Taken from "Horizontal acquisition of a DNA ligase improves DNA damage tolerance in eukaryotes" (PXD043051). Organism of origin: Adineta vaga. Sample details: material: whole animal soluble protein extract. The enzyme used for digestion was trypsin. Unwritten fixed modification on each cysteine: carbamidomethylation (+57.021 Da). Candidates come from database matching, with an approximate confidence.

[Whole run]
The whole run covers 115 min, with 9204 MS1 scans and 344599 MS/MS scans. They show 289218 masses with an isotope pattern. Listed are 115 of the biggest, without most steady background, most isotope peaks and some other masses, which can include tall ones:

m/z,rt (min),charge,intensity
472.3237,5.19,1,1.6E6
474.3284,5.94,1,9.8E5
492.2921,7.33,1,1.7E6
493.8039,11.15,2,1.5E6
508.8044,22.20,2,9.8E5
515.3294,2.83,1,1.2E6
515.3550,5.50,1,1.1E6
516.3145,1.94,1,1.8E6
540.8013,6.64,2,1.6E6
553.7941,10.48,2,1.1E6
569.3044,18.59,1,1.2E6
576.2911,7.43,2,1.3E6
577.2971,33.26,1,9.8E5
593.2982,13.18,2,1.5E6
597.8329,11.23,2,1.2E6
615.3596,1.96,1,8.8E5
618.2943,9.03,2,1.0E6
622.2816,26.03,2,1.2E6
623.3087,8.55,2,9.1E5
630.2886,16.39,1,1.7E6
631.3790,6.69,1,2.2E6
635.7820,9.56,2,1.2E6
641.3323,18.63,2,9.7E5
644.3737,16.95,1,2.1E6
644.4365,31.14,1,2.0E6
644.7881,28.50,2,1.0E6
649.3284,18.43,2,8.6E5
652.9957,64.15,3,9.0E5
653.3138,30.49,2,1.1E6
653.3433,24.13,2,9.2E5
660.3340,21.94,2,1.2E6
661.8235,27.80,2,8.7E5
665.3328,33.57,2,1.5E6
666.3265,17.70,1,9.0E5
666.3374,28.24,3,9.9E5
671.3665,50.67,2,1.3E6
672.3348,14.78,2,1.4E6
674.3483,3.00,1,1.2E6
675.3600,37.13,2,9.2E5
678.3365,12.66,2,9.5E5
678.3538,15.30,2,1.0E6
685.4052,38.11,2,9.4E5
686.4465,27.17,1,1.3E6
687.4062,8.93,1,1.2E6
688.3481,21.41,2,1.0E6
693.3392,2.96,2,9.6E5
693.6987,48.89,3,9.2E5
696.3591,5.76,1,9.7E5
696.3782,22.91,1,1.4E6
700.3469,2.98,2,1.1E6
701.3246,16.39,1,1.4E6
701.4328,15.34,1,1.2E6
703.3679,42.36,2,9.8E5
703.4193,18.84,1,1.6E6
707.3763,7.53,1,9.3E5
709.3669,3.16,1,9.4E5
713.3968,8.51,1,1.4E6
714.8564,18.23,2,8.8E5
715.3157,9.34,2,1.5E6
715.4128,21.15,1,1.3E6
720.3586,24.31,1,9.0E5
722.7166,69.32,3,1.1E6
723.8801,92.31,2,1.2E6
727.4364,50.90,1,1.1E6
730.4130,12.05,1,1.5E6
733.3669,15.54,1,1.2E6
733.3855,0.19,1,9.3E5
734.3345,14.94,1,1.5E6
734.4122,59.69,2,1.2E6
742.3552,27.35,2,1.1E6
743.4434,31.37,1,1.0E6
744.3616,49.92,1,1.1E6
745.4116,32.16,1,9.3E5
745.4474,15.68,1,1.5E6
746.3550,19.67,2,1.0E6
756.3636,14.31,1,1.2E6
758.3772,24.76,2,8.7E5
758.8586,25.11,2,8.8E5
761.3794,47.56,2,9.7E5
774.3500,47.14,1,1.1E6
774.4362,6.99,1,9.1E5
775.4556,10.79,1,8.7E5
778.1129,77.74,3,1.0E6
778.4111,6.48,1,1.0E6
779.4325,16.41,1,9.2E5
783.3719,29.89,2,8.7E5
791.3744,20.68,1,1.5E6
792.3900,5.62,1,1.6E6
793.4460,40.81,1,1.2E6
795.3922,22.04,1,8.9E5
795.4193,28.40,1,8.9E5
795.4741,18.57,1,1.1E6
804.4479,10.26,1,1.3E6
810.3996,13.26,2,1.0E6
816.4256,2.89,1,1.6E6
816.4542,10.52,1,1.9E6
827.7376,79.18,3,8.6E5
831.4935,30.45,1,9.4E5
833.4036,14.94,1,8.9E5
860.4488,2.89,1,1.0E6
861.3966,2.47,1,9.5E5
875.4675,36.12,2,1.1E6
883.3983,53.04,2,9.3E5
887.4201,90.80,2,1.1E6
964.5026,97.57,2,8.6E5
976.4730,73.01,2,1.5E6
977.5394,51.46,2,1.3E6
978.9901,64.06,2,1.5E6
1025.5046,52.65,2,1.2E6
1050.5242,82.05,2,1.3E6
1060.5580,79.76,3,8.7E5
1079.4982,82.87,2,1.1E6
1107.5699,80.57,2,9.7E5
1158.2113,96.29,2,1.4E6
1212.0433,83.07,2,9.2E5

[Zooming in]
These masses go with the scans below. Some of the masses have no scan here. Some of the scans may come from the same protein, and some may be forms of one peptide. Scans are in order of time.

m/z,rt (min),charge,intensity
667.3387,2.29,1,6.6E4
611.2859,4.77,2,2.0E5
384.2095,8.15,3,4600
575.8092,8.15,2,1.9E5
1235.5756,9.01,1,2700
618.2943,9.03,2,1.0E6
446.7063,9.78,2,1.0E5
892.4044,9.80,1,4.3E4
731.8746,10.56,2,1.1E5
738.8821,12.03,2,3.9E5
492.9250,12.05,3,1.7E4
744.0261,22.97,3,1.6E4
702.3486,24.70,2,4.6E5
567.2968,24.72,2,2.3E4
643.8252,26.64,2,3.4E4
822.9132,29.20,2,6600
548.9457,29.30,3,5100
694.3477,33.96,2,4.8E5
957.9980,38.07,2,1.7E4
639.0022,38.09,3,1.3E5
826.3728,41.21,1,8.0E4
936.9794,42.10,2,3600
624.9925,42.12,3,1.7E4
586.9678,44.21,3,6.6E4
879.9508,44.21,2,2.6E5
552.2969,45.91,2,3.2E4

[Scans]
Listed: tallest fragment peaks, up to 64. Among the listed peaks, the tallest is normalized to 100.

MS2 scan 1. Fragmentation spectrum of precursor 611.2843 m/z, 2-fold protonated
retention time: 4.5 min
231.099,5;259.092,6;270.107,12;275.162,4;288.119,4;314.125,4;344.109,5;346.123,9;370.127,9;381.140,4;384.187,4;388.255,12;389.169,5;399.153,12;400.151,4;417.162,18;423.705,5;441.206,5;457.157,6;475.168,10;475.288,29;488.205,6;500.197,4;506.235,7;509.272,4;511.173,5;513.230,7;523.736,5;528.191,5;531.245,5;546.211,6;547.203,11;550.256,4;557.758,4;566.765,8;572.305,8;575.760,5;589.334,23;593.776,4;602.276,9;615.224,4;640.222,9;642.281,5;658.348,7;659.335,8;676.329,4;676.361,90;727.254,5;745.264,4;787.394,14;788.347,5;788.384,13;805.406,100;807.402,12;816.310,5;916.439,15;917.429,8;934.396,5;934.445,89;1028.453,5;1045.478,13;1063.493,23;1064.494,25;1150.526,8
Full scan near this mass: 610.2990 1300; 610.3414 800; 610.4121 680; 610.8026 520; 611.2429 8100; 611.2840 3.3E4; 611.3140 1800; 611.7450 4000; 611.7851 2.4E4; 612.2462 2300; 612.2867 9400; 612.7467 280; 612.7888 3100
Ions assigned:
  388.255 y3
  475.288 y4
  589.334 y5
  676.361 y6
  805.406 y7
  934.445 y8
  1063.493 y9
  1150.526 y10
  575.760 y10(2+)
  288.119 b3
  417.162 b4
  546.211 b5
  572.305 y5-NH3
  658.348 y6-H2O
  659.335 y6-NH3
  787.394 y7-H2O
  788.384 y7-NH3
  916.439 y8-H2O
  917.429 y8-NH3
  1045.478 y9-H2O
  523.736 y9-NH3(2+)
  566.765 y10-H2O(2+)
  270.107 b3-H2O
  399.153 b4-H2O
  528.191 b5-H2O
  615.224 b6-H2O
  816.310 b8-H2O
  389.169 a4
  602.276 precursor-H2O(2+)
  231.099 int(EE-CO)
  259.092 int(EE)
  346.123 int(SEE)
  475.168 int(SEEE)
  1064.494 y9 13C
Likeliest peptide: ASEEESNSLQK
ID confidence: almost certain

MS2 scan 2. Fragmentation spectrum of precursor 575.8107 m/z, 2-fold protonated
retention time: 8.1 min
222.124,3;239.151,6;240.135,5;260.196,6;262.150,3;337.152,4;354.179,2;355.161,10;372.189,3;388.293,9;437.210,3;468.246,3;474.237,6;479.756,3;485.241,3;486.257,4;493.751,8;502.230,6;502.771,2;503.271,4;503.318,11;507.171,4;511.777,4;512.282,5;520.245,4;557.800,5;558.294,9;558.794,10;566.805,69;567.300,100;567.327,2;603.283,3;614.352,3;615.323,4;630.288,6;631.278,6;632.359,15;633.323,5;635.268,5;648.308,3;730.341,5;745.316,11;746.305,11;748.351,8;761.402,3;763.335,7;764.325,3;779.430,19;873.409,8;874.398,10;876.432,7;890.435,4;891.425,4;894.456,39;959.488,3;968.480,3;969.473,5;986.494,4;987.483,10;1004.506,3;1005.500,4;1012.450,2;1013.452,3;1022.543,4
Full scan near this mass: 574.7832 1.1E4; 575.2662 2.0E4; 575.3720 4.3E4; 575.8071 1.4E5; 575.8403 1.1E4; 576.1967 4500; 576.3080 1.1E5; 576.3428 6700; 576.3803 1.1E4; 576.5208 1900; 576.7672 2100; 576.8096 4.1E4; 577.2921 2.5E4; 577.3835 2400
Ions assigned:
  260.196 y2
  388.293 y3
  503.318 y4
  632.359 y5
  779.430 y6
  894.456 y7
  1022.543 y8
  511.777 y8(2+)
  372.189 b3
  648.308 b5
  763.335 b6
  891.425 b7
  1004.506 b8
  614.352 y5-H2O
  615.323 y5-NH3
  876.432 y7-H2O
  502.771 y8-H2O(2+)
  503.271 y8-NH3(2+)
  239.151 b2-H2O
  240.135 b2-NH3
  354.179 b3-H2O
  355.161 b3-NH3
  502.230 b4-NH3
  630.288 b5-H2O
  631.278 b5-NH3
  745.316 b6-H2O
  746.305 b6-NH3
  873.409 b7-H2O
  874.398 b7-NH3
  437.210 b7-H2O(2+)
  986.494 b8-H2O
  987.483 b8-NH3
  493.751 b8-H2O(2+)
  566.805 precursor-H2O(2+)
  567.300 precursor-NH3(2+)
  486.257 int(EDKL)
  507.171 int(DFED)
Likeliest peptide: QKDFEDKLK
ID confidence: almost certain

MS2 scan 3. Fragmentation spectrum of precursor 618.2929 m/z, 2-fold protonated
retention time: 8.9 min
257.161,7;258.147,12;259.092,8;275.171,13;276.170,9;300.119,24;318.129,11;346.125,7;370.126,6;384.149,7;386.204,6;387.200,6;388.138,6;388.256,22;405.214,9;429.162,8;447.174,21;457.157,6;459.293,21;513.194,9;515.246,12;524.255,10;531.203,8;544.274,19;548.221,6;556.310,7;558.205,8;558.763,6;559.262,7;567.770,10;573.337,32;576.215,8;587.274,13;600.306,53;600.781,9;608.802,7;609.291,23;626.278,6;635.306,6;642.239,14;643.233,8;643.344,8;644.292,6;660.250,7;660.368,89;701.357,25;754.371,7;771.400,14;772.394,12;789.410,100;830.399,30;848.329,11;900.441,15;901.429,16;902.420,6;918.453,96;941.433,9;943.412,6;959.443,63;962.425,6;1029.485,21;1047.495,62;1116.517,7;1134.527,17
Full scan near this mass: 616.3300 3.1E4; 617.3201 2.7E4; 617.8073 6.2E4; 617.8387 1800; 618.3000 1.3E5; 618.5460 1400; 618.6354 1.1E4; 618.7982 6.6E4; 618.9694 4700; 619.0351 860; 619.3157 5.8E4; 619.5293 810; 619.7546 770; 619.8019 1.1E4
Ions assigned:
  275.171 y2
  388.256 y3
  459.293 y4
  573.337 y5
  660.368 y6
  789.410 y7
  918.453 y8
  1047.495 y9
  524.255 y9(2+)
  1134.527 y10
  567.770 y10(2+)
  318.129 b3
  447.174 b4
  576.215 b5
  848.329 b8
  257.161 y2-H2O
  258.147 y2-NH3
  556.310 y5-NH3
  643.344 y6-NH3
  771.400 y7-H2O
  386.204 y7-H2O(2+)
  900.441 y8-H2O
  901.429 y8-NH3
  1029.485 y9-H2O
  515.246 y9-H2O(2+)
  1116.517 y10-H2O
  558.763 y10-H2O(2+)
  300.119 b3-H2O
  429.162 b4-H2O
  558.205 b5-H2O
  548.221 a5
  609.291 precursor-H2O(2+)
  259.092 int(EE)
  346.125 int(SEE)
  370.126 int(EEE-H2O)
  388.138 int(EEE)
  559.262 y10-H2O(2+) 13C
Likeliest peptide: TSEEESNALQK
ID confidence: almost certain
Likely also present: FKEETPAEQR, charge 2, m/z 617.81; its peaks: b2 276.170, b3 405.214, b5 635.306, y6 701.357, y7 830.399, y8 959.443

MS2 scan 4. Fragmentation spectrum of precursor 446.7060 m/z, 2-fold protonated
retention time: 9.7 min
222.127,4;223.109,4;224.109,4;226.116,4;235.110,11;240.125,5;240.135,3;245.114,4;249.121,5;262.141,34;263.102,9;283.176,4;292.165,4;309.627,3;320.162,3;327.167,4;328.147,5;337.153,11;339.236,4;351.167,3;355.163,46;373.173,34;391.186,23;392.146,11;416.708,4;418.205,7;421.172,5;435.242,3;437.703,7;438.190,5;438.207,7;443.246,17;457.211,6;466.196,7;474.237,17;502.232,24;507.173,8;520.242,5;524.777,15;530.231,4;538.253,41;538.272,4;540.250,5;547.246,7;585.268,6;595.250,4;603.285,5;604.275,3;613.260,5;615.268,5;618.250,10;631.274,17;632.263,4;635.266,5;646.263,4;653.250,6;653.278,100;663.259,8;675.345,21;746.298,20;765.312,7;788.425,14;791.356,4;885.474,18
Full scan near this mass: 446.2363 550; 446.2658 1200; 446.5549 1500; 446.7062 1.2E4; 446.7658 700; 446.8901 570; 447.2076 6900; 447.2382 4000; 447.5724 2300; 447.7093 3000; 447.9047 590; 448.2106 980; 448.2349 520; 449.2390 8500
Ions assigned:
  262.141 y2
  391.186 y3
  538.253 y4
  653.278 y5
  240.135 b2
  355.163 b3
  502.232 b4
  631.274 b5
  746.298 b6
  245.114 y2-NH3
  373.173 y3-H2O
  520.242 y4-H2O
  635.266 y5-H2O
  222.127 b2-H2O
  223.109 b2-NH3
  337.153 b3-H2O
  613.260 b5-H2O
  327.167 a3
  474.237 a4
  437.703 precursor-H2O(2+)
  438.190 precursor-NH3(2+)
  235.110 int(DF-CO)
  263.102 int(DF)
  392.146 int(DFE)
  507.173 int(DFED)
  438.207 precursor-H2O(2+) 13C
Likeliest peptide: [-17.0265]-QKDFEDK
ID confidence: almost certain

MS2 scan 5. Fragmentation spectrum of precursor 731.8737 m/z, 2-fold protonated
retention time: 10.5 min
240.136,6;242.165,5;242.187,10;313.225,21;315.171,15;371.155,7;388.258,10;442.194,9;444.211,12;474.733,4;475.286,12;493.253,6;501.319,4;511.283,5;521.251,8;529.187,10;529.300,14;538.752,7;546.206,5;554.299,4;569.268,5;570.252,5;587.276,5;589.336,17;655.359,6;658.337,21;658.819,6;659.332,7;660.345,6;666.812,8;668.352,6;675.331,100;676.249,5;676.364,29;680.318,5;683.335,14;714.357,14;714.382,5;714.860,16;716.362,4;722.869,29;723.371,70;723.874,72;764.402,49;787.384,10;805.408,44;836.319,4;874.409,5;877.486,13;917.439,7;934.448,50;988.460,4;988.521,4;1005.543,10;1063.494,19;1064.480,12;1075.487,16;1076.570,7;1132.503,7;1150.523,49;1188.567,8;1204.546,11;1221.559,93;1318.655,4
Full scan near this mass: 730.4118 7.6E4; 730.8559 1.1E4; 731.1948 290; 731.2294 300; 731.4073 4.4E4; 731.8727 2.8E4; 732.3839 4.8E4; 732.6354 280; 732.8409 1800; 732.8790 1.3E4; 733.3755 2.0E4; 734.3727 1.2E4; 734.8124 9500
Compared with scan 1, this peptide measures about 241.18 Da heavier. Recurring here: scan 1's y3, y4, y5, y6, y7, y8, y9 and y10. Moved by the same mass: that scan's b3 to 529.300 (b5 here), b4 to 658.337 (b6 here), b5 to 787.384 (b7 here).
Ions assigned:
  388.258 y3
  475.286 y4
  589.336 y5
  676.364 y6
  805.408 y7
  934.448 y8
  1063.494 y9
  1150.523 y10
  1221.559 y11
  675.331 y12(2+)
  242.187 b2
  313.225 b3
  529.300 b5
  658.337 b6
  787.384 b7
  874.409 b8
  988.460 b9
  1075.487 b10
  1188.567 b11
  658.819 b12(2+)
  659.332 y6-NH3
  1132.503 y10-H2O
  1204.546 y11-NH3
  666.812 y12-NH3(2+)
  511.283 b5-H2O
  722.869 precursor-H2O(2+)
  723.371 precursor-NH3(2+)
  723.874 precursor-NH3(2+) 13C
Likeliest peptide: LKASEEESNSLQK
ID confidence: almost certain

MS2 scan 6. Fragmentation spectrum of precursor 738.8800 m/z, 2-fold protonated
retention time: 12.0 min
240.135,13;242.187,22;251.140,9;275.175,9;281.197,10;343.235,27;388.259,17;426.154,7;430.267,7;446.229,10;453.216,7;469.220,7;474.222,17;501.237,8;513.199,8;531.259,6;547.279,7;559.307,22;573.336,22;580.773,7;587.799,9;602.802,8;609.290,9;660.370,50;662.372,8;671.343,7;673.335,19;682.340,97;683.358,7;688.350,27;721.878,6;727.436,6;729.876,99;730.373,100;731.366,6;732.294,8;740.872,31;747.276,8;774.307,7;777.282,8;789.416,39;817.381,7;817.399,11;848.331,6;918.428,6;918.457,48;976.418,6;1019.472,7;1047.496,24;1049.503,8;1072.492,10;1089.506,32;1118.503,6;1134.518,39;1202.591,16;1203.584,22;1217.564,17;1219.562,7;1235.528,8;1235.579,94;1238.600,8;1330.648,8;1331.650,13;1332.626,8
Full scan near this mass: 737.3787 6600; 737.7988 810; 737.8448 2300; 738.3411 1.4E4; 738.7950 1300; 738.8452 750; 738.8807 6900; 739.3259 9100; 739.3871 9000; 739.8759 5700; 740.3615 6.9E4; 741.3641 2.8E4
Relative to scan 3, the neutral mass is about 241.17 Da heavier. Shared peaks include scan 3's y2, y3, y5, y6, y7, y8, y9 and y10. Moved by the same mass: scan 3's b3 to 559.307 (b5 here), b4 to 688.350 (b6 here), b5 to 817.399 (b7 here), b8 to 1089.506 (b10 here).
Ions assigned:
  275.175 y2
  388.259 y3
  573.336 y5
  660.370 y6
  789.416 y7
  918.457 y8
  1047.496 y9
  1134.518 y10
  1235.579 y11
  682.340 y12(2+)
  242.187 b2
  343.235 b3
  430.267 b4
  559.307 b5
  688.350 b6
  817.399 b7
  1089.506 b10
  1202.591 b11
  1330.648 b12
  1217.564 y11-H2O
  609.290 y11-H2O(2+)
  673.335 y12-H2O(2+)
  1072.492 b10-NH3
  729.876 precursor-H2O(2+)
  730.373 precursor-NH3(2+)
  1203.584 b11 13C
Likeliest peptide: LKTSEEESNALQK
ID confidence: almost certain

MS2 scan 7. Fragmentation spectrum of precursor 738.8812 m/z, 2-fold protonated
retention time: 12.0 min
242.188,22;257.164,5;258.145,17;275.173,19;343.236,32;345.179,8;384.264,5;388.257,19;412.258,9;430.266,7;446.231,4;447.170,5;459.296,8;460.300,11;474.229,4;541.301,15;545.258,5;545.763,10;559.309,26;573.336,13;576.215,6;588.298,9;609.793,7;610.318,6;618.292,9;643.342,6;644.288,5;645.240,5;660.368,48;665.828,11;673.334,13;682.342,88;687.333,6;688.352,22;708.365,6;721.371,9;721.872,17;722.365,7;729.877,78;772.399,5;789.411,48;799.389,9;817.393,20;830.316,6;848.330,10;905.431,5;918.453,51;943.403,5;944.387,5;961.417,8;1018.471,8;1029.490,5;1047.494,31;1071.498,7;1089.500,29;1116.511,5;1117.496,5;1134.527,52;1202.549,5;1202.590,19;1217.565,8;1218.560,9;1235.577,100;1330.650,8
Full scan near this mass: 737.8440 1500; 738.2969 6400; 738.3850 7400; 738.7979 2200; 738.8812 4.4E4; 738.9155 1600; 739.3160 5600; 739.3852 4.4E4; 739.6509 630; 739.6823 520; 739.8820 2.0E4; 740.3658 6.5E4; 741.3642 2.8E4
The same precursor as scan 6 and at about the same time. The peaks in common include scan 6's y5, y6, y7, y8, y9, y10, y11 and y12(2+).
Ions assigned:
  275.173 y2
  388.257 y3
  459.296 y4
  573.336 y5
  660.368 y6
  789.411 y7
  918.453 y8
  1047.494 y9
  1134.527 y10
  1235.577 y11
  618.292 y11(2+)
  682.342 y12(2+)
  242.188 b2
  343.236 b3
  430.266 b4
  559.309 b5
  688.352 b6
  817.393 b7
  1018.471 b9
  1089.500 b10
  545.258 b10(2+)
  1202.590 b11
  1330.650 b12
  665.828 b12(2+)
  258.145 y2-NH3
  643.342 y6-NH3
  1029.490 y9-H2O
  1116.511 y10-H2O
  1117.496 y10-NH3
  1217.565 y11-H2O
  1218.560 y11-NH3
  673.334 y12-H2O(2+)
  412.258 b4-H2O
  541.301 b5-H2O
  799.389 b7-H2O
  1071.498 b10-H2O
  729.877 precursor-H2O(2+)
  447.170 int(TSEE)
Likeliest peptide: LKTSEEESNALQK
ID confidence: almost certain

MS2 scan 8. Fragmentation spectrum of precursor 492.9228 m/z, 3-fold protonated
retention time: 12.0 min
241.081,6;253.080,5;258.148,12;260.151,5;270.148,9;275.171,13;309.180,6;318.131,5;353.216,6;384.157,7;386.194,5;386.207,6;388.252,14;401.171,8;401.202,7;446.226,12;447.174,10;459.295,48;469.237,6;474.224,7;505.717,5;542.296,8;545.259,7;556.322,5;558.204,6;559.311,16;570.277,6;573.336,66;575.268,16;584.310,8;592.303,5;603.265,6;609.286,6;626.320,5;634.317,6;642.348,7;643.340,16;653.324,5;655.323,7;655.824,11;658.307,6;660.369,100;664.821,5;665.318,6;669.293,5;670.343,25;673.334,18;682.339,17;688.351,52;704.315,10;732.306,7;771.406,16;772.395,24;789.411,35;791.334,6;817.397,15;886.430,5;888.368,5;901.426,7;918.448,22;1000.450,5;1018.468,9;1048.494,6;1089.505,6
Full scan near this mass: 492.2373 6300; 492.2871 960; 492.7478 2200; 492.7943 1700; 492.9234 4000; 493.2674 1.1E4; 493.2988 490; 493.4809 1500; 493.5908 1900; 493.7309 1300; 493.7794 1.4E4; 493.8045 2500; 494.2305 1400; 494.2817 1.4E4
Same neutral mass as scan 6, at another charge and at about the same time. The peaks in common include scan 6's b10, y2, y3, y5, y6, y7, y8 and y12(2+).
Ions assigned:
  275.171 y2
  388.252 y3
  459.295 y4
  573.336 y5
  660.369 y6
  789.411 y7
  918.448 y8
  682.339 y12(2+)
  559.311 b5
  688.351 b6
  817.397 b7
  1018.468 b9
  1089.505 b10
  545.259 b10(2+)
  258.148 y2-NH3
  642.348 y6-H2O
  643.340 y6-NH3
  771.406 y7-H2O
  772.395 y7-NH3
  386.207 y7-H2O(2+)
  901.426 y8-NH3
  609.286 y11-H2O(2+)
  673.334 y12-H2O(2+)
  670.343 b6-H2O
  1000.450 b9-H2O
  318.131 int(TSE)
  446.226 int(KTSE)
  447.174 int(TSEE)
Likeliest peptide: LKTSEEESNALQK
ID confidence: almost certain

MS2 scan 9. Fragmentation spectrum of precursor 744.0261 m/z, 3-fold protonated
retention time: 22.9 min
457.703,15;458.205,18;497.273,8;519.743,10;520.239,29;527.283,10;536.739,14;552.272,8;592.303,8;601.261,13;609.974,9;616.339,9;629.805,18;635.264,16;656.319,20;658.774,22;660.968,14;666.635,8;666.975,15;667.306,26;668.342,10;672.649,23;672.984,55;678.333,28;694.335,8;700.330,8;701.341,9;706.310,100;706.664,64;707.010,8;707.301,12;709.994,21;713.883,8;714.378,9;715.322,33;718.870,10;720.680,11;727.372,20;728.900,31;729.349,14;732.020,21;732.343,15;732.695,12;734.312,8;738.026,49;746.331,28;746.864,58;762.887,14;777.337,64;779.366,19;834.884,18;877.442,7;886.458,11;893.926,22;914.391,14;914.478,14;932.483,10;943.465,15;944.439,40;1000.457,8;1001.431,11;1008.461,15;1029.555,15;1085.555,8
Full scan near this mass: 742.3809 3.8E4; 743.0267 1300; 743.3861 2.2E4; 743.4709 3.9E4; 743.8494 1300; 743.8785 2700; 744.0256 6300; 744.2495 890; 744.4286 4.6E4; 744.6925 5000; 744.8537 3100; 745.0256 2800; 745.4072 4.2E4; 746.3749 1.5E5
Ions assigned:
  520.239 y4
  635.264 y5
  706.310 y6
  777.337 y7
  914.391 y8
  457.703 y8(2+)
  1001.431 y9
  536.739 y10(2+)
  601.261 y11(2+)
  658.774 y12(2+)
  715.322 y13(2+)
  779.366 y14(2+)
  893.926 y16(2+)
  944.439 y17(2+)
  1008.461 y18(2+)
  672.649 y18(3+)
  1029.555 b9
  727.372 b13(2+)
  762.887 b14(2+)
  834.884 y15-NH3(2+)
  527.283 b5-H2O
  656.319 b6-NH3
  738.026 precursor-H2O(3+)
Likeliest peptide: LTQTTQKLDEASHAADESER
ID confidence: almost certain

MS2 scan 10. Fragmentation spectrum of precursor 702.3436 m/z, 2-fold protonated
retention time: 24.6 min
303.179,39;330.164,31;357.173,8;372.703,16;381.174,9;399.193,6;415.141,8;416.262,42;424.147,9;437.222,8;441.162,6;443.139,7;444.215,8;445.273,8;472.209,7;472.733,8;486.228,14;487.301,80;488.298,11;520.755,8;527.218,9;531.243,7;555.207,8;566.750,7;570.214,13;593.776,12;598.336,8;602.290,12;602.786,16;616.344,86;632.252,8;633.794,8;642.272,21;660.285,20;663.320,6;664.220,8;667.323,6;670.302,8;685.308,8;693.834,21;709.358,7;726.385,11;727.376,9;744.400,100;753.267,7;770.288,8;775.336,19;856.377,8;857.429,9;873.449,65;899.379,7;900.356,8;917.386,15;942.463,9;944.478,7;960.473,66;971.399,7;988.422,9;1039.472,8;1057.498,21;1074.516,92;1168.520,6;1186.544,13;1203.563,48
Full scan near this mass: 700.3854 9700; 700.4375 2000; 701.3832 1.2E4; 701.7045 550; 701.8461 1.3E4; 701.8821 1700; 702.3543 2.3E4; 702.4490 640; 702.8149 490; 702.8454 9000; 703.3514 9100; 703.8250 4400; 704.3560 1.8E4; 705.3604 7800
Ions assigned:
  303.179 y2
  416.262 y3
  487.301 y4
  616.344 y5
  744.400 y6
  372.703 y6(2+)
  873.449 y7
  437.222 y7(2+)
  960.473 y8
  1074.516 y9
  1203.563 y10
  602.290 y10(2+)
  330.164 b3
  444.215 b4
  531.243 b5
  660.285 b6
  917.386 b8
  988.422 b9
  598.336 y5-H2O
  726.385 y6-H2O
  727.376 y6-NH3
  942.463 y8-H2O
  1057.498 y9-NH3
  1186.544 y10-NH3
  593.776 y10-NH3(2+)
  642.272 b6-H2O
  899.379 b8-H2O
  900.356 b8-NH3
  971.399 b9-NH3
  693.834 precursor-NH3(2+)
Likeliest peptide: SLENSEQEAIQR
ID confidence: almost certain

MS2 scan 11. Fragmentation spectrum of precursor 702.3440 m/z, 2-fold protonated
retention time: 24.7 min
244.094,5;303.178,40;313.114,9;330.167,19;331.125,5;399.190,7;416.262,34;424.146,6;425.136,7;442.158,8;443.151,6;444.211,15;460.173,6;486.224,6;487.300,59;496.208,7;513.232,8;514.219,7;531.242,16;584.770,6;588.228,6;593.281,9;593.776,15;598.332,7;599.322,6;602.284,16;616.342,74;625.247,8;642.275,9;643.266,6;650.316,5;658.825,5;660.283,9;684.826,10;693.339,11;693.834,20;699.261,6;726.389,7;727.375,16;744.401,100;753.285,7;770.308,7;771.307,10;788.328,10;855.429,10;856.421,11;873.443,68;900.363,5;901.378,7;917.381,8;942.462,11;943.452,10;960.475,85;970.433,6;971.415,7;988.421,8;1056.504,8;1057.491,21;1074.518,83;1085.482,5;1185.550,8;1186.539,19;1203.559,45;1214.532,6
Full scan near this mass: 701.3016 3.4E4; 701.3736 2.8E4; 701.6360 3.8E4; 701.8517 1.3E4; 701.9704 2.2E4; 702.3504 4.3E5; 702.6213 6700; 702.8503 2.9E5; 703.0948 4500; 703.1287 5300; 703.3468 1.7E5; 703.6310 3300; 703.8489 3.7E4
Same precursor as scan 10 and at about the same time. Recurring here: scan 10's y4, y5, y6, y7, y8, y9, y10 and y10(2+).
Ions assigned:
  303.178 y2
  416.262 y3
  487.300 y4
  616.342 y5
  744.401 y6
  873.443 y7
  960.475 y8
  1074.518 y9
  1203.559 y10
  602.284 y10(2+)
  658.825 y11(2+)
  330.167 b3
  444.211 b4
  531.242 b5
  660.283 b6
  917.381 b8
  988.421 b9
  598.332 y5-H2O
  726.389 y6-H2O
  727.375 y6-NH3
  855.429 y7-H2O
  856.421 y7-NH3
  942.462 y8-H2O
  943.452 y8-NH3
  1056.504 y9-H2O
  1057.491 y9-NH3
  1185.550 y10-H2O
  1186.539 y10-NH3
  593.281 y10-H2O(2+)
  593.776 y10-NH3(2+)
  650.316 y11-NH3(2+)
  513.232 b5-H2O
  514.219 b5-NH3
  642.275 b6-H2O
  900.363 b8-NH3
  693.339 precursor-H2O(2+)
  693.834 precursor-NH3(2+)
  244.094 int(EN)
  313.114 int(ENS-H2O)
  331.125 int(ENS)
Likeliest peptide: SLENSEQEAIQR
ID confidence: almost certain

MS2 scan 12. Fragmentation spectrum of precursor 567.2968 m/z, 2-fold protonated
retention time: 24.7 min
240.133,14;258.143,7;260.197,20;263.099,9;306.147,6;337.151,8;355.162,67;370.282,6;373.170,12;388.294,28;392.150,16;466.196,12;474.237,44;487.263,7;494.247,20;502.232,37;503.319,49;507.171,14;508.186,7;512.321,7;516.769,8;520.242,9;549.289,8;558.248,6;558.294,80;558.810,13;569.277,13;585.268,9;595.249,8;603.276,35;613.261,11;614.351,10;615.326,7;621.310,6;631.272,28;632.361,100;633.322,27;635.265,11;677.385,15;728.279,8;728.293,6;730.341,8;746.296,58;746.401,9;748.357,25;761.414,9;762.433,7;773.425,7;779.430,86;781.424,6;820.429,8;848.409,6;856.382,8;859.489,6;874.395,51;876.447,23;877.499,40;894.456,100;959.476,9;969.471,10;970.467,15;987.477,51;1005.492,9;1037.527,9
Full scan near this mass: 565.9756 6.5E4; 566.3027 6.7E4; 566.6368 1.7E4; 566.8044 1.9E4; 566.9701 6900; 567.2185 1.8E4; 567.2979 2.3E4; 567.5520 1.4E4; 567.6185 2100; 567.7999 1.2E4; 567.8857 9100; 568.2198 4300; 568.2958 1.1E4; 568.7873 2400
Against scan 2, this peptide measures about 17.03 Da lighter. Shared peaks include that scan's y2, y3, y4, y5, y6 and y7. Moved by the same mass: scan 2's b3 to 355.162, b5 to 631.272, b6 to 746.296, b7 to 874.395, b8 to 987.477.
Ions assigned:
  260.197 y2
  388.294 y3
  503.319 y4
  632.361 y5
  779.430 y6
  894.456 y7
  240.133 b2
  355.162 b3
  502.232 b4
  631.272 b5
  746.296 b6
  874.395 b7
  987.477 b8
  494.247 b8(2+)
  370.282 y3-H2O
  614.351 y5-H2O
  761.414 y6-H2O
  876.447 y7-H2O
  337.151 b3-H2O
  613.261 b5-H2O
  728.293 b6-H2O
  856.382 b7-H2O
  969.471 b8-H2O
  474.237 a4
  603.276 a5
  558.294 precursor-H2O(2+)
  373.170 int(EDK)
  507.171 int(DFED)
  520.242 int(KDFE)
Likeliest peptide: [-17.0265]-QKDFEDKLK
ID confidence: almost certain

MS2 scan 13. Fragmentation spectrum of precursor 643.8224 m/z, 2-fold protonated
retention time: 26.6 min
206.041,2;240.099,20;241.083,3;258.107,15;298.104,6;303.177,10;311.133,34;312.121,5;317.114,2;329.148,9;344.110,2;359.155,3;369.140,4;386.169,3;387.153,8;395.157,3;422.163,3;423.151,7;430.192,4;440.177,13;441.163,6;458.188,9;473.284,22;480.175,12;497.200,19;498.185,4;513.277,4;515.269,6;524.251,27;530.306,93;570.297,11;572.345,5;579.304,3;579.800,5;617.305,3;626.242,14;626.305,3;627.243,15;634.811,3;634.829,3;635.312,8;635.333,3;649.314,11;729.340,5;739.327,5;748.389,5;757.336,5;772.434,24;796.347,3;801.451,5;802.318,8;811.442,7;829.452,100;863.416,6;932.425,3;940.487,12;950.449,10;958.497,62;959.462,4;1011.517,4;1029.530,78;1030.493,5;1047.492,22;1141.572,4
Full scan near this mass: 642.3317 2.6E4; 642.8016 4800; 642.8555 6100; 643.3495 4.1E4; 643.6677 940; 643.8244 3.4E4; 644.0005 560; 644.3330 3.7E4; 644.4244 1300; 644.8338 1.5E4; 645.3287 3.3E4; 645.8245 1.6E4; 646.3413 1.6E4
Ions assigned:
  303.177 y2
  473.284 y4
  530.306 y5
  772.434 y7
  829.452 y8
  958.497 y9
  1029.530 y10
  515.269 y10(2+)
  579.304 y11(2+)
  258.107 b2
  329.148 b3
  458.188 b4
  757.336 b7
  513.277 y5-NH3
  811.442 y8-H2O
  940.487 y9-H2O
  1011.517 y10-H2O
  570.297 y11-H2O(2+)
  240.099 b2-H2O
  241.083 b2-NH3
  311.133 b3-H2O
  312.121 b3-NH3
  440.177 b4-H2O
  441.163 b4-NH3
  497.200 b5-H2O
  498.185 b5-NH3
  626.242 b6-H2O
  739.327 b7-H2O
  796.347 b8-H2O
  430.192 a4
  729.340 a7
  634.811 precursor-H2O(2+)
  635.312 precursor-NH3(2+)
  386.169 int(QAEG)
  387.153 int(AEGE)
Likeliest peptide: EQAEGEIGGLQR
ID confidence: almost certain

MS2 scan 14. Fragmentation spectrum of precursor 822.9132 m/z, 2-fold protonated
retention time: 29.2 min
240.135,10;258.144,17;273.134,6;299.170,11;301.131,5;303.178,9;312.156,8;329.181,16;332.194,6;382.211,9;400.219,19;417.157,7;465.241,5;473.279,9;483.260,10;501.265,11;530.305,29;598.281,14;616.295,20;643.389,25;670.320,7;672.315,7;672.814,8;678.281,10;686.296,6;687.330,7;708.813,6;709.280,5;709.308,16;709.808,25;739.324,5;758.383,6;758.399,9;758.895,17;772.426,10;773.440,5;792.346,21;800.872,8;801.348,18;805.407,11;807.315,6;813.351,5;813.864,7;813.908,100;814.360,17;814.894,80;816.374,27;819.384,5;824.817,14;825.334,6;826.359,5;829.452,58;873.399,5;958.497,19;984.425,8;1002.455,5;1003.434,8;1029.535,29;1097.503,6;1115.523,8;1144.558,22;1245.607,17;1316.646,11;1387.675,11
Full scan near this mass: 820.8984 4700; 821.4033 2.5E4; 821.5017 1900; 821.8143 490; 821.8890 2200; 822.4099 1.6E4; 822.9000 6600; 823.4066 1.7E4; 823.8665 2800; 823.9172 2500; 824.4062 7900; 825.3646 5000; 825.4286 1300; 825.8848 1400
Ions assigned:
  303.178 y2
  473.279 y4
  530.305 y5
  643.389 y6
  772.426 y7
  829.452 y8
  958.497 y9
  1029.535 y10
  1144.558 y11
  1245.607 y12
  1316.646 y13
  1387.675 y14
  758.399 y15(2+)
  258.144 b2
  329.181 b3
  400.219 b4
  501.265 b5
  616.295 b6
  687.330 b7
  816.374 b8
  873.399 b9
  1115.523 b11
  240.135 b2-H2O
  312.156 b3-NH3
  382.211 b4-H2O
  483.260 b5-H2O
  598.281 b6-H2O
  984.425 b10-H2O
  1097.503 b11-H2O
  813.908 precursor-H2O(2+)
  299.170 int(GLQ)
Likeliest peptide: EKAATDAEGEIGGLQR
ID confidence: almost certain

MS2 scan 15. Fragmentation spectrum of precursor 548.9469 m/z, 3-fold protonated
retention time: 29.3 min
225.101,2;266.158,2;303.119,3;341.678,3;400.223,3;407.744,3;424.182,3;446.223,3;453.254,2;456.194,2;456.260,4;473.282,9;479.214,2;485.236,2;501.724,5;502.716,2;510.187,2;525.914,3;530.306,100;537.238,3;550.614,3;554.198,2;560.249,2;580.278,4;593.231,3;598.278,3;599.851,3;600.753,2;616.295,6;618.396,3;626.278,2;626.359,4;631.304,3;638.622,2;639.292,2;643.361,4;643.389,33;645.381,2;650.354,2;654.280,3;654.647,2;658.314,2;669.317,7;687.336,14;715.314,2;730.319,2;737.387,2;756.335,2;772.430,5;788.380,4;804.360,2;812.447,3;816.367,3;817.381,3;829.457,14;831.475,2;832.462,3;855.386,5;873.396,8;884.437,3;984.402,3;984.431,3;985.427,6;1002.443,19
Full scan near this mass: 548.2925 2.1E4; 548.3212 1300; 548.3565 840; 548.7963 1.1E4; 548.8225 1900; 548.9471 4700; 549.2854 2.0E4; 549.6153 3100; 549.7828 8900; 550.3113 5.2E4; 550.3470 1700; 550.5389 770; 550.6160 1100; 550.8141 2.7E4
Same neutral mass as scan 14, in a different charge state and at about the same time. Recurring here: scan 14's b7, b8, b9, y4, y5, y6, y7 and y8.
Ions assigned:
  473.282 y4
  530.306 y5
  643.389 y6
  772.430 y7
  829.457 y8
  400.223 b4
  616.295 b6
  687.336 b7
  816.367 b8
  873.396 b9
  1002.443 b10
  501.724 b10(2+)
  456.260 y4-NH3
  626.359 y6-NH3
  598.278 b6-H2O
  669.317 b7-H2O
  855.386 b9-H2O
  984.431 b10-H2O
  985.427 b10-NH3
  788.380 a8
Likeliest peptide: EKAATDAEGEIGGLQR
ID confidence: almost certain

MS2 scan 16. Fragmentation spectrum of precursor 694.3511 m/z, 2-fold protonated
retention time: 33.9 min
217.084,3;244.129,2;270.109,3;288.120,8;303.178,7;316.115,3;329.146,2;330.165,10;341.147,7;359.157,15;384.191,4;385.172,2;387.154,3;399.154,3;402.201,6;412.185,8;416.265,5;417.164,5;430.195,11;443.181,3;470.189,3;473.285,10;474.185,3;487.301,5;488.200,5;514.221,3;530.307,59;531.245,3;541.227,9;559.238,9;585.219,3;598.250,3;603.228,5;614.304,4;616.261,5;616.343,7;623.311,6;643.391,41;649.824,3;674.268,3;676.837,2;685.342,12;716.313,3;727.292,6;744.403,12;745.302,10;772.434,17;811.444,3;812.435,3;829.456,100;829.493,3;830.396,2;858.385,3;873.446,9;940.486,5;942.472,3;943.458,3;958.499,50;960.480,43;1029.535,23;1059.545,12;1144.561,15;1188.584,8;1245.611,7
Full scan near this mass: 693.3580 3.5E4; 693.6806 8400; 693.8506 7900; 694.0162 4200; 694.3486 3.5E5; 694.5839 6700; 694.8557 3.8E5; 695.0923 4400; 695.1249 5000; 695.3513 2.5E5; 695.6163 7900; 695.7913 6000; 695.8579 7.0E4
Against scan 14, the neutral mass is about 257.12 Da lighter. Shared peaks include that scan's y5, y6, y7, y8, y9, y10, y11 and y12. Moved by the same mass: scan 14's b7 to 430.195 (b5 here), b8 to 559.238 (b6 here), b9 to 616.261 (b7 here), b11 to 858.385 (b9 here).
Ions assigned:
  303.178 y2
  416.265 y3
  473.285 y4
  530.307 y5
  643.391 y6
  772.434 y7
  829.456 y8
  958.499 y9
  1029.535 y10
  1144.561 y11
  1245.611 y12
  623.311 y12(2+)
  244.129 b3
  359.157 b4
  430.195 b5
  559.238 b6
  616.261 b7
  745.302 b8
  858.385 b9
  811.444 y8-H2O
  812.435 y8-NH3
  940.486 y9-H2O
  614.304 y12-H2O(2+)
  649.824 y13-H2O(2+)
  341.147 b4-H2O
  412.185 b5-H2O
  541.227 b6-H2O
  598.250 b7-H2O
  727.292 b8-H2O
  402.201 a5
  531.245 a6
  830.396 a9
  685.342 precursor-H2O(2+)
  217.084 int(TD)
  270.109 int(ATD-H2O)
  288.120 int(ATD)
  316.115 int(DAE)
  387.154 int(AEGE)
  417.164 int(TDAE)
Likeliest peptide: AATDAEGEIGGLQR
ID confidence: almost certain
Likely also present: SLEVSEQEAIQR, charge 2, m/z 694.86; its peaks: b3 330.165, y4 487.301, y5 616.343, y6 744.403, y7 873.446, y8 960.480, y9 1059.545, y10 1188.584

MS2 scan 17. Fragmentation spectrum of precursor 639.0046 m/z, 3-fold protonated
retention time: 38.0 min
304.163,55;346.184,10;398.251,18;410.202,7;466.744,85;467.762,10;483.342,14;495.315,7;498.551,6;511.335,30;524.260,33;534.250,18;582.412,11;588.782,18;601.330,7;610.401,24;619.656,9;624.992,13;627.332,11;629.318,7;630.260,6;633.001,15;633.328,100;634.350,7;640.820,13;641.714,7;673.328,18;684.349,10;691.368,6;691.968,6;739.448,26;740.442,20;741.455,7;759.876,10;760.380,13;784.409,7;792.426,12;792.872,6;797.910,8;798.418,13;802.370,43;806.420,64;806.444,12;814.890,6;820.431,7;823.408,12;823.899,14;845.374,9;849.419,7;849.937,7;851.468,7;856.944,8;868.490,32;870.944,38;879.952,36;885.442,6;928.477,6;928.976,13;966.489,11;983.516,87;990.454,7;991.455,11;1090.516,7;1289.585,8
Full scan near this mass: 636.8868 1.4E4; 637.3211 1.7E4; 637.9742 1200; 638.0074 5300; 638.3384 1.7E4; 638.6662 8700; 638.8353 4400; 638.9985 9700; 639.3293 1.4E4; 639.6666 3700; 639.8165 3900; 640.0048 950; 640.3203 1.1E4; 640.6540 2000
Ions assigned:
  304.163 y2
  534.250 y4
  410.202 y6(2+)
  466.744 y7(2+)
  524.260 y8(2+)
  588.782 y9(2+)
  823.408 y13(2+)
  879.952 y14(2+)
  398.251 b3
  511.335 b4
  610.401 b5
  739.448 b6
  868.490 b7
  983.516 b8
  691.368 b11(2+)
  806.420 b13(2+)
  870.944 b14(2+)
  673.328 y5-NH3
  802.370 y6-NH3
  814.890 y13-NH3(2+)
  851.468 b7-NH3
  966.489 b8-NH3
  797.910 b13-NH3(2+)
  483.342 a4
  582.412 a5
  633.001 precursor-H2O(3+)
  633.328 precursor-NH3(3+)
  798.418 b13-NH3(2+) 13C
Likeliest peptide: RIQLVEEDLERTEER
ID confidence: almost certain

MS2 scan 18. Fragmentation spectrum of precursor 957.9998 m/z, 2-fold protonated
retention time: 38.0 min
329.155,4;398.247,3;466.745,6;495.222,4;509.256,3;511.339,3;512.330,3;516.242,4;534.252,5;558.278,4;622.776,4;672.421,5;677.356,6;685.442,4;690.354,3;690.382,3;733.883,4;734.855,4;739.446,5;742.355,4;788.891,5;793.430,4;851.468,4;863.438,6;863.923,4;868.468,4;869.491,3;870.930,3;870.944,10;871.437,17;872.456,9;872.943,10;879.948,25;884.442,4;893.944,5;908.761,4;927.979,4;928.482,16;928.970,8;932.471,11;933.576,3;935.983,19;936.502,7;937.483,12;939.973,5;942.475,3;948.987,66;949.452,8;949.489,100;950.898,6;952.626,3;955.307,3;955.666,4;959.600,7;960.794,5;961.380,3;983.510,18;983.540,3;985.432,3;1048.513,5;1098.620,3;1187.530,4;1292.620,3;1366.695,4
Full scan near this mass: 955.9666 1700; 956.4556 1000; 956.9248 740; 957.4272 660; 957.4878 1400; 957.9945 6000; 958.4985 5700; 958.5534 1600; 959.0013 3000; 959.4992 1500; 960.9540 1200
The same neutral mass as scan 17, at another charge and at about the same time. Recurring here: that scan's b3, b4, b6, b8, b14(2+), y4, y7(2+) and y14(2+).
Ions assigned:
  534.252 y4
  690.354 y5
  932.471 y7
  466.745 y7(2+)
  879.948 y14(2+)
  398.247 b3
  511.339 b4
  739.446 b6
  983.510 b8
  870.944 b14(2+)
  516.242 y4-H2O
  871.437 y14-NH3(2+)
  851.468 b7-NH3
  948.987 precursor-H2O(2+)
  949.489 precursor-NH3(2+)
Likeliest peptide: RIQLVEEDLERTEER
ID confidence: almost certain

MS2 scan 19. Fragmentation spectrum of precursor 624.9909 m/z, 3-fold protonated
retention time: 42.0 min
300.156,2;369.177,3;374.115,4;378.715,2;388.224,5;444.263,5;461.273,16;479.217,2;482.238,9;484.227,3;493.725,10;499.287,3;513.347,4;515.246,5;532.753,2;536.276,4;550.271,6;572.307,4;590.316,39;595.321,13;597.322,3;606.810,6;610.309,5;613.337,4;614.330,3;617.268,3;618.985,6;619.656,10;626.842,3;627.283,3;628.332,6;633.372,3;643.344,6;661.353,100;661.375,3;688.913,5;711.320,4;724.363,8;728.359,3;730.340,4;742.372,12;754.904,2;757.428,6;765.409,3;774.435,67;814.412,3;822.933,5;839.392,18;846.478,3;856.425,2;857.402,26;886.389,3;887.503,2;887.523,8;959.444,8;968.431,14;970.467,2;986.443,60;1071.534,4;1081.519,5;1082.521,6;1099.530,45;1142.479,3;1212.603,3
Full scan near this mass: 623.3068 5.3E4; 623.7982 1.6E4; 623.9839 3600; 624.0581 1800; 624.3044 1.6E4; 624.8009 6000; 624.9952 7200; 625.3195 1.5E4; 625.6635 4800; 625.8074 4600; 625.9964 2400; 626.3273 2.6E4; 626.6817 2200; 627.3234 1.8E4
Ions assigned:
  661.353 y5
  774.435 y6
  887.523 y7
  444.263 y7(2+)
  765.409 y12(2+)
  822.933 y13(2+)
  613.337 b5
  742.372 b6
  857.402 b7
  986.443 b8
  493.725 b8(2+)
  1099.530 b9
  550.271 b9(2+)
  1212.603 b10
  606.810 b10(2+)
  643.344 y5-H2O
  378.715 y6-H2O(2+)
  814.412 y13-NH3(2+)
  482.238 b4-H2O
  595.321 b5-H2O
  724.363 b6-H2O
  839.392 b7-H2O
  968.431 b8-H2O
  1081.519 b9-H2O
  1071.534 a9
  618.985 precursor-H2O(3+)
  499.287 int(LQEK)
  515.246 int(QEKE)
  1082.521 b9-H2O 13C
Likeliest peptide: EVDRLEDELLQEKEK
ID confidence: almost certain

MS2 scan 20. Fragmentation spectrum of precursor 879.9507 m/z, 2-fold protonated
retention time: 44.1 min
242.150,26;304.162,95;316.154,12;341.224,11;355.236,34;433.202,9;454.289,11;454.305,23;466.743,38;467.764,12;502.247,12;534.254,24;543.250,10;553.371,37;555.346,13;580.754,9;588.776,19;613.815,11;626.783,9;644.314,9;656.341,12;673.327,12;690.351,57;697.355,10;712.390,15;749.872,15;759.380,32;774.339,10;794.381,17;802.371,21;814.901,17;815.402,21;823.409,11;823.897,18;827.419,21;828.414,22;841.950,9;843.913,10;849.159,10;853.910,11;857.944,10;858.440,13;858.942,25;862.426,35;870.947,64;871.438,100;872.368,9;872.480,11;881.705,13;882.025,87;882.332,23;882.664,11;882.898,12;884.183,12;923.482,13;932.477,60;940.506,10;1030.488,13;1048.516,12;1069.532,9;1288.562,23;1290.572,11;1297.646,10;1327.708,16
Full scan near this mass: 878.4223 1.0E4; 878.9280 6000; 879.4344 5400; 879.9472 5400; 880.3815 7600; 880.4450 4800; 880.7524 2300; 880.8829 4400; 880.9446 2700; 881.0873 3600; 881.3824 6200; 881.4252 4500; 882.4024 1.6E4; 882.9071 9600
Against scan 18, this peptide measures about 156.10 Da lighter. Shared peaks include scan 18's y4, y5, y7 and y7(2+). Moved by the same mass: scan 18's b3 to 242.150 (b2 here), b4 to 355.236 (b3 here), b8 to 827.419 (b7 here).
Ions assigned:
  304.162 y2
  433.202 y3
  534.254 y4
  690.351 y5
  932.477 y7
  466.743 y7(2+)
  588.776 y9(2+)
  759.380 y12(2+)
  823.409 y13(2+)
  242.150 b2
  355.236 b3
  454.305 b4
  712.390 b6
  827.419 b7
  940.506 b8
  1069.532 b9
  673.327 y5-NH3
  802.371 y6-NH3
  1030.488 y8-NH3
  1288.562 y10-NH3
  814.901 y13-NH3(2+)
  923.482 b8-NH3
  870.947 precursor-H2O(2+)
  871.438 precursor-NH3(2+)
  815.402 y13-NH3(2+) 13C
Likeliest peptide: IQLVEEDLERTEER
ID confidence: almost certain

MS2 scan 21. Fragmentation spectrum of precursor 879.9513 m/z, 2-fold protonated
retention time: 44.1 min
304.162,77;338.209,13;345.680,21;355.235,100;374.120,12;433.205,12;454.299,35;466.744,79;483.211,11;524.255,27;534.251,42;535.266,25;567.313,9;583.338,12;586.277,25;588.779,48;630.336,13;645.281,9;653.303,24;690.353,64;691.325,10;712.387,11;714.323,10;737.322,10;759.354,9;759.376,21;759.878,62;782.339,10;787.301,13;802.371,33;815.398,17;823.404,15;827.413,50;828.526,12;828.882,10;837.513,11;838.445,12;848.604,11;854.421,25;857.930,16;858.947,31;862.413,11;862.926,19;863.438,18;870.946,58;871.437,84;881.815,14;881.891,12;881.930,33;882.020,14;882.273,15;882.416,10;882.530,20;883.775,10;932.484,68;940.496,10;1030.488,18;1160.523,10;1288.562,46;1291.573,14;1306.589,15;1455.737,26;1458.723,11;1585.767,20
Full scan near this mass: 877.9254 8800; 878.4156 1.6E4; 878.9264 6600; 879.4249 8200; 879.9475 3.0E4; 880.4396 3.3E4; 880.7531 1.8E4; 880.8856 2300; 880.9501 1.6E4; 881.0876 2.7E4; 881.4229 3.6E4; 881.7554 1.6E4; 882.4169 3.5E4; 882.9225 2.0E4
The same precursor as scan 20 and at about the same time. Shared peaks include scan 20's y3, y4, y5, y7, y7(2+), y9(2+), y12(2+) and y13(2+).
Ions assigned:
  304.162 y2
  433.205 y3
  534.251 y4
  690.353 y5
  932.484 y7
  466.744 y7(2+)
  524.255 y8(2+)
  588.779 y9(2+)
  653.303 y10(2+)
  759.376 y12(2+)
  823.404 y13(2+)
  355.235 b3
  454.299 b4
  583.338 b5
  712.387 b6
  827.413 b7
  940.496 b8
  1455.737 b12
  802.371 y6-NH3
  1030.488 y8-NH3
  1288.562 y10-NH3
  338.209 b3-NH3
  870.946 precursor-H2O(2+)
  871.437 precursor-NH3(2+)
  374.120 int(EED)
Likeliest peptide: IQLVEEDLERTEER
ID confidence: almost certain

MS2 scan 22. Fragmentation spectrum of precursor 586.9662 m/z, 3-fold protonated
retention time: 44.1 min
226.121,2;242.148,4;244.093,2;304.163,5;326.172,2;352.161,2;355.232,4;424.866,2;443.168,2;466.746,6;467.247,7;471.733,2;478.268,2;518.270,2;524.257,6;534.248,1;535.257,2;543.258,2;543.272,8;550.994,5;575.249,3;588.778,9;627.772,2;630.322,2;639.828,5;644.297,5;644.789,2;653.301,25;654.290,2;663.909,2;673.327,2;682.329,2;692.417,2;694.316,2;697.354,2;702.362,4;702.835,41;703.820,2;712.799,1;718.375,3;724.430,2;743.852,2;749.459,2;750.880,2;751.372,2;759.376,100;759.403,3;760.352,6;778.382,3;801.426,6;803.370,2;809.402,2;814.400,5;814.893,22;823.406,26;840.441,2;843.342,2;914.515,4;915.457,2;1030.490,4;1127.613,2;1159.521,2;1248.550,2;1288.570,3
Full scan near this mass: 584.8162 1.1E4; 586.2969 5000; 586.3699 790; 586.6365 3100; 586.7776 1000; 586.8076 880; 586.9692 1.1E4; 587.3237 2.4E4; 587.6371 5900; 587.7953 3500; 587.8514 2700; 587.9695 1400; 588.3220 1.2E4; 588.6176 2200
Same neutral mass as scan 20, at another charge and at about the same time. Recurring here: scan 20's b2, b3, y2, y4, y7(2+), y9(2+), y12(2+) and y13(2+).
Ions assigned:
  304.163 y2
  534.248 y4
  466.746 y7(2+)
  524.257 y8(2+)
  588.778 y9(2+)
  653.301 y10(2+)
  702.835 y11(2+)
  759.376 y12(2+)
  823.406 y13(2+)
  242.148 b2
  355.232 b3
  673.327 y5-NH3
  915.457 y7-NH3
  1030.490 y8-NH3
  1159.521 y9-NH3
  1288.570 y10-NH3
  644.297 y10-H2O(2+)
  644.789 y10-NH3(2+)
  694.316 y11-NH3(2+)
  814.400 y13-H2O(2+)
  814.893 y13-NH3(2+)
  809.402 b7-H2O
  467.247 y7(2+) 13C
Likeliest peptide: IQLVEEDLERTEER
ID confidence: almost certain

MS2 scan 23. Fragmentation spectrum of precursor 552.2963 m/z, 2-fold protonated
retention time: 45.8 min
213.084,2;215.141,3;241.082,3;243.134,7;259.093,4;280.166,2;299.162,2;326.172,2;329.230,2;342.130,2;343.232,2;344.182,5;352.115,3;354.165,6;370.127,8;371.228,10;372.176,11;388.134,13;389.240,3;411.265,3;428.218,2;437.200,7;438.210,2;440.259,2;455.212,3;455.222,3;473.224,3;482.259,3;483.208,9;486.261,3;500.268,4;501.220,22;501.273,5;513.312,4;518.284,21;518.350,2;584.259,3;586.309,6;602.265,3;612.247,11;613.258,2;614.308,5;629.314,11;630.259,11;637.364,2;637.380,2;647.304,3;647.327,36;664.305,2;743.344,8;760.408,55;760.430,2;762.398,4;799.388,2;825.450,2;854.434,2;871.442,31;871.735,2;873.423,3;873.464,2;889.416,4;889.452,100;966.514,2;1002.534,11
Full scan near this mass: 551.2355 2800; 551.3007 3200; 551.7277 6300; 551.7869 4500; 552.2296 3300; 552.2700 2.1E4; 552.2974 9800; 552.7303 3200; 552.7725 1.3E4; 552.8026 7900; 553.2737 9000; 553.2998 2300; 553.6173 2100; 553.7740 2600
Ions assigned:
  389.240 y3
  518.284 y4
  647.327 y5
  760.408 y6
  889.452 y7
  1002.534 y8
  215.141 b2
  344.182 b3
  586.309 b5
  371.228 y3-H2O
  500.268 y4-H2O
  629.314 y5-H2O
  871.442 y7-H2O
  326.172 b3-H2O
  241.082 int(EE-H2O)
  243.134 int(LE)
  259.093 int(EE)
  354.165 int(ELE-H2O)
  370.127 int(EEE-H2O)
  372.176 int(ELE)
  388.134 int(EEE)
  501.220 int(ELEE)
Likeliest peptide: TLELEEELK
ID confidence: almost certain

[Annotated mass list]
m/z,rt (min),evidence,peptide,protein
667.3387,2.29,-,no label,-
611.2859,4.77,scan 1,ASEEESNSLQK,a variant or close relative of Tropomyosin (A0A813N2Z0)
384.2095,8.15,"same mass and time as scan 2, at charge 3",QKDFEDKLK,a variant or close relative of Tropomyosin (A0A813N2Z0)
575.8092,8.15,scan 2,QKDFEDKLK,a variant or close relative of Tropomyosin (A0A813N2Z0)
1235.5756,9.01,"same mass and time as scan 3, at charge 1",TSEEESNALQK,a variant or close relative of Tropomyosin (A0A813N2Z0)
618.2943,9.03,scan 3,TSEEESNALQK,a variant or close relative of Tropomyosin (A0A813N2Z0)
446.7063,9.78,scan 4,[-17.0265]-QKDFEDK,a variant or close relative of Tropomyosin (A0A813N2Z0)
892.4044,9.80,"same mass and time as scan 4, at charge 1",[-17.0265]-QKDFEDK,a variant or close relative of Tropomyosin (A0A813N2Z0)
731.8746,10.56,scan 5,LKASEEESNSLQK,a variant or close relative of Tropomyosin (A0A813N2Z0)
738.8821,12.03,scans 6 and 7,LKTSEEESNALQK,a variant or close relative of Tropomyosin (A0A813N2Z0)
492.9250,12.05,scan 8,LKTSEEESNALQK,a variant or close relative of Tropomyosin (A0A813N2Z0)
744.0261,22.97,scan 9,LTQTTQKLDEASHAADESER,a variant or close relative of Tropomyosin (A0A813N2Z0)
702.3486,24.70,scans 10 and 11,SLENSEQEAIQR,a variant or close relative of Tropomyosin (A0A813N2Z0)
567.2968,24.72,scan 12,[-17.0265]-QKDFEDKLK,a variant or close relative of Tropomyosin (A0A813N2Z0)
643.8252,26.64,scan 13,EQAEGEIGGLQR,a variant or close relative of Tropomyosin (A0A813N2Z0)
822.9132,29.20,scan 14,EKAATDAEGEIGGLQR,a variant or close relative of Tropomyosin (A0A813N2Z0)
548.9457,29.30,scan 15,EKAATDAEGEIGGLQR,a variant or close relative of Tropomyosin (A0A813N2Z0)
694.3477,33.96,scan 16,AATDAEGEIGGLQR,a variant or close relative of Tropomyosin (A0A813N2Z0)
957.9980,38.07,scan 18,RIQLVEEDLERTEER,a variant or close relative of Tropomyosin (A0A813N2Z0)
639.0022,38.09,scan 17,RIQLVEEDLERTEER,a variant or close relative of Tropomyosin (A0A813N2Z0)
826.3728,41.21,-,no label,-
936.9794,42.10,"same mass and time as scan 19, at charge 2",EVDRLEDELLQEKEK,a variant or close relative of Tropomyosin (A0A813N2Z0)
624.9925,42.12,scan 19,EVDRLEDELLQEKEK,a variant or close relative of Tropomyosin (A0A813N2Z0)
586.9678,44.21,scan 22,IQLVEEDLERTEER,a variant or close relative of Tropomyosin (A0A813N2Z0)
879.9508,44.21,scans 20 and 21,IQLVEEDLERTEER,a variant or close relative of Tropomyosin (A0A813N2Z0)
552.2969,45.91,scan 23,TLELEEELK,a variant or close relative of Tropomyosin (A0A813N2Z0)

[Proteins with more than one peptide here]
- Scans 1, 2, 3, 4, 5, 6, 7, 8, 9, 10, 11, 12, 13, 14, 15, 16, 17, 18, 19, 20, 21, 22 and 23: 15 peptides of Tropomyosin (EDS130_LOCUS1051, A0A813N2Z0, Adineta ricciae) or of its close relatives.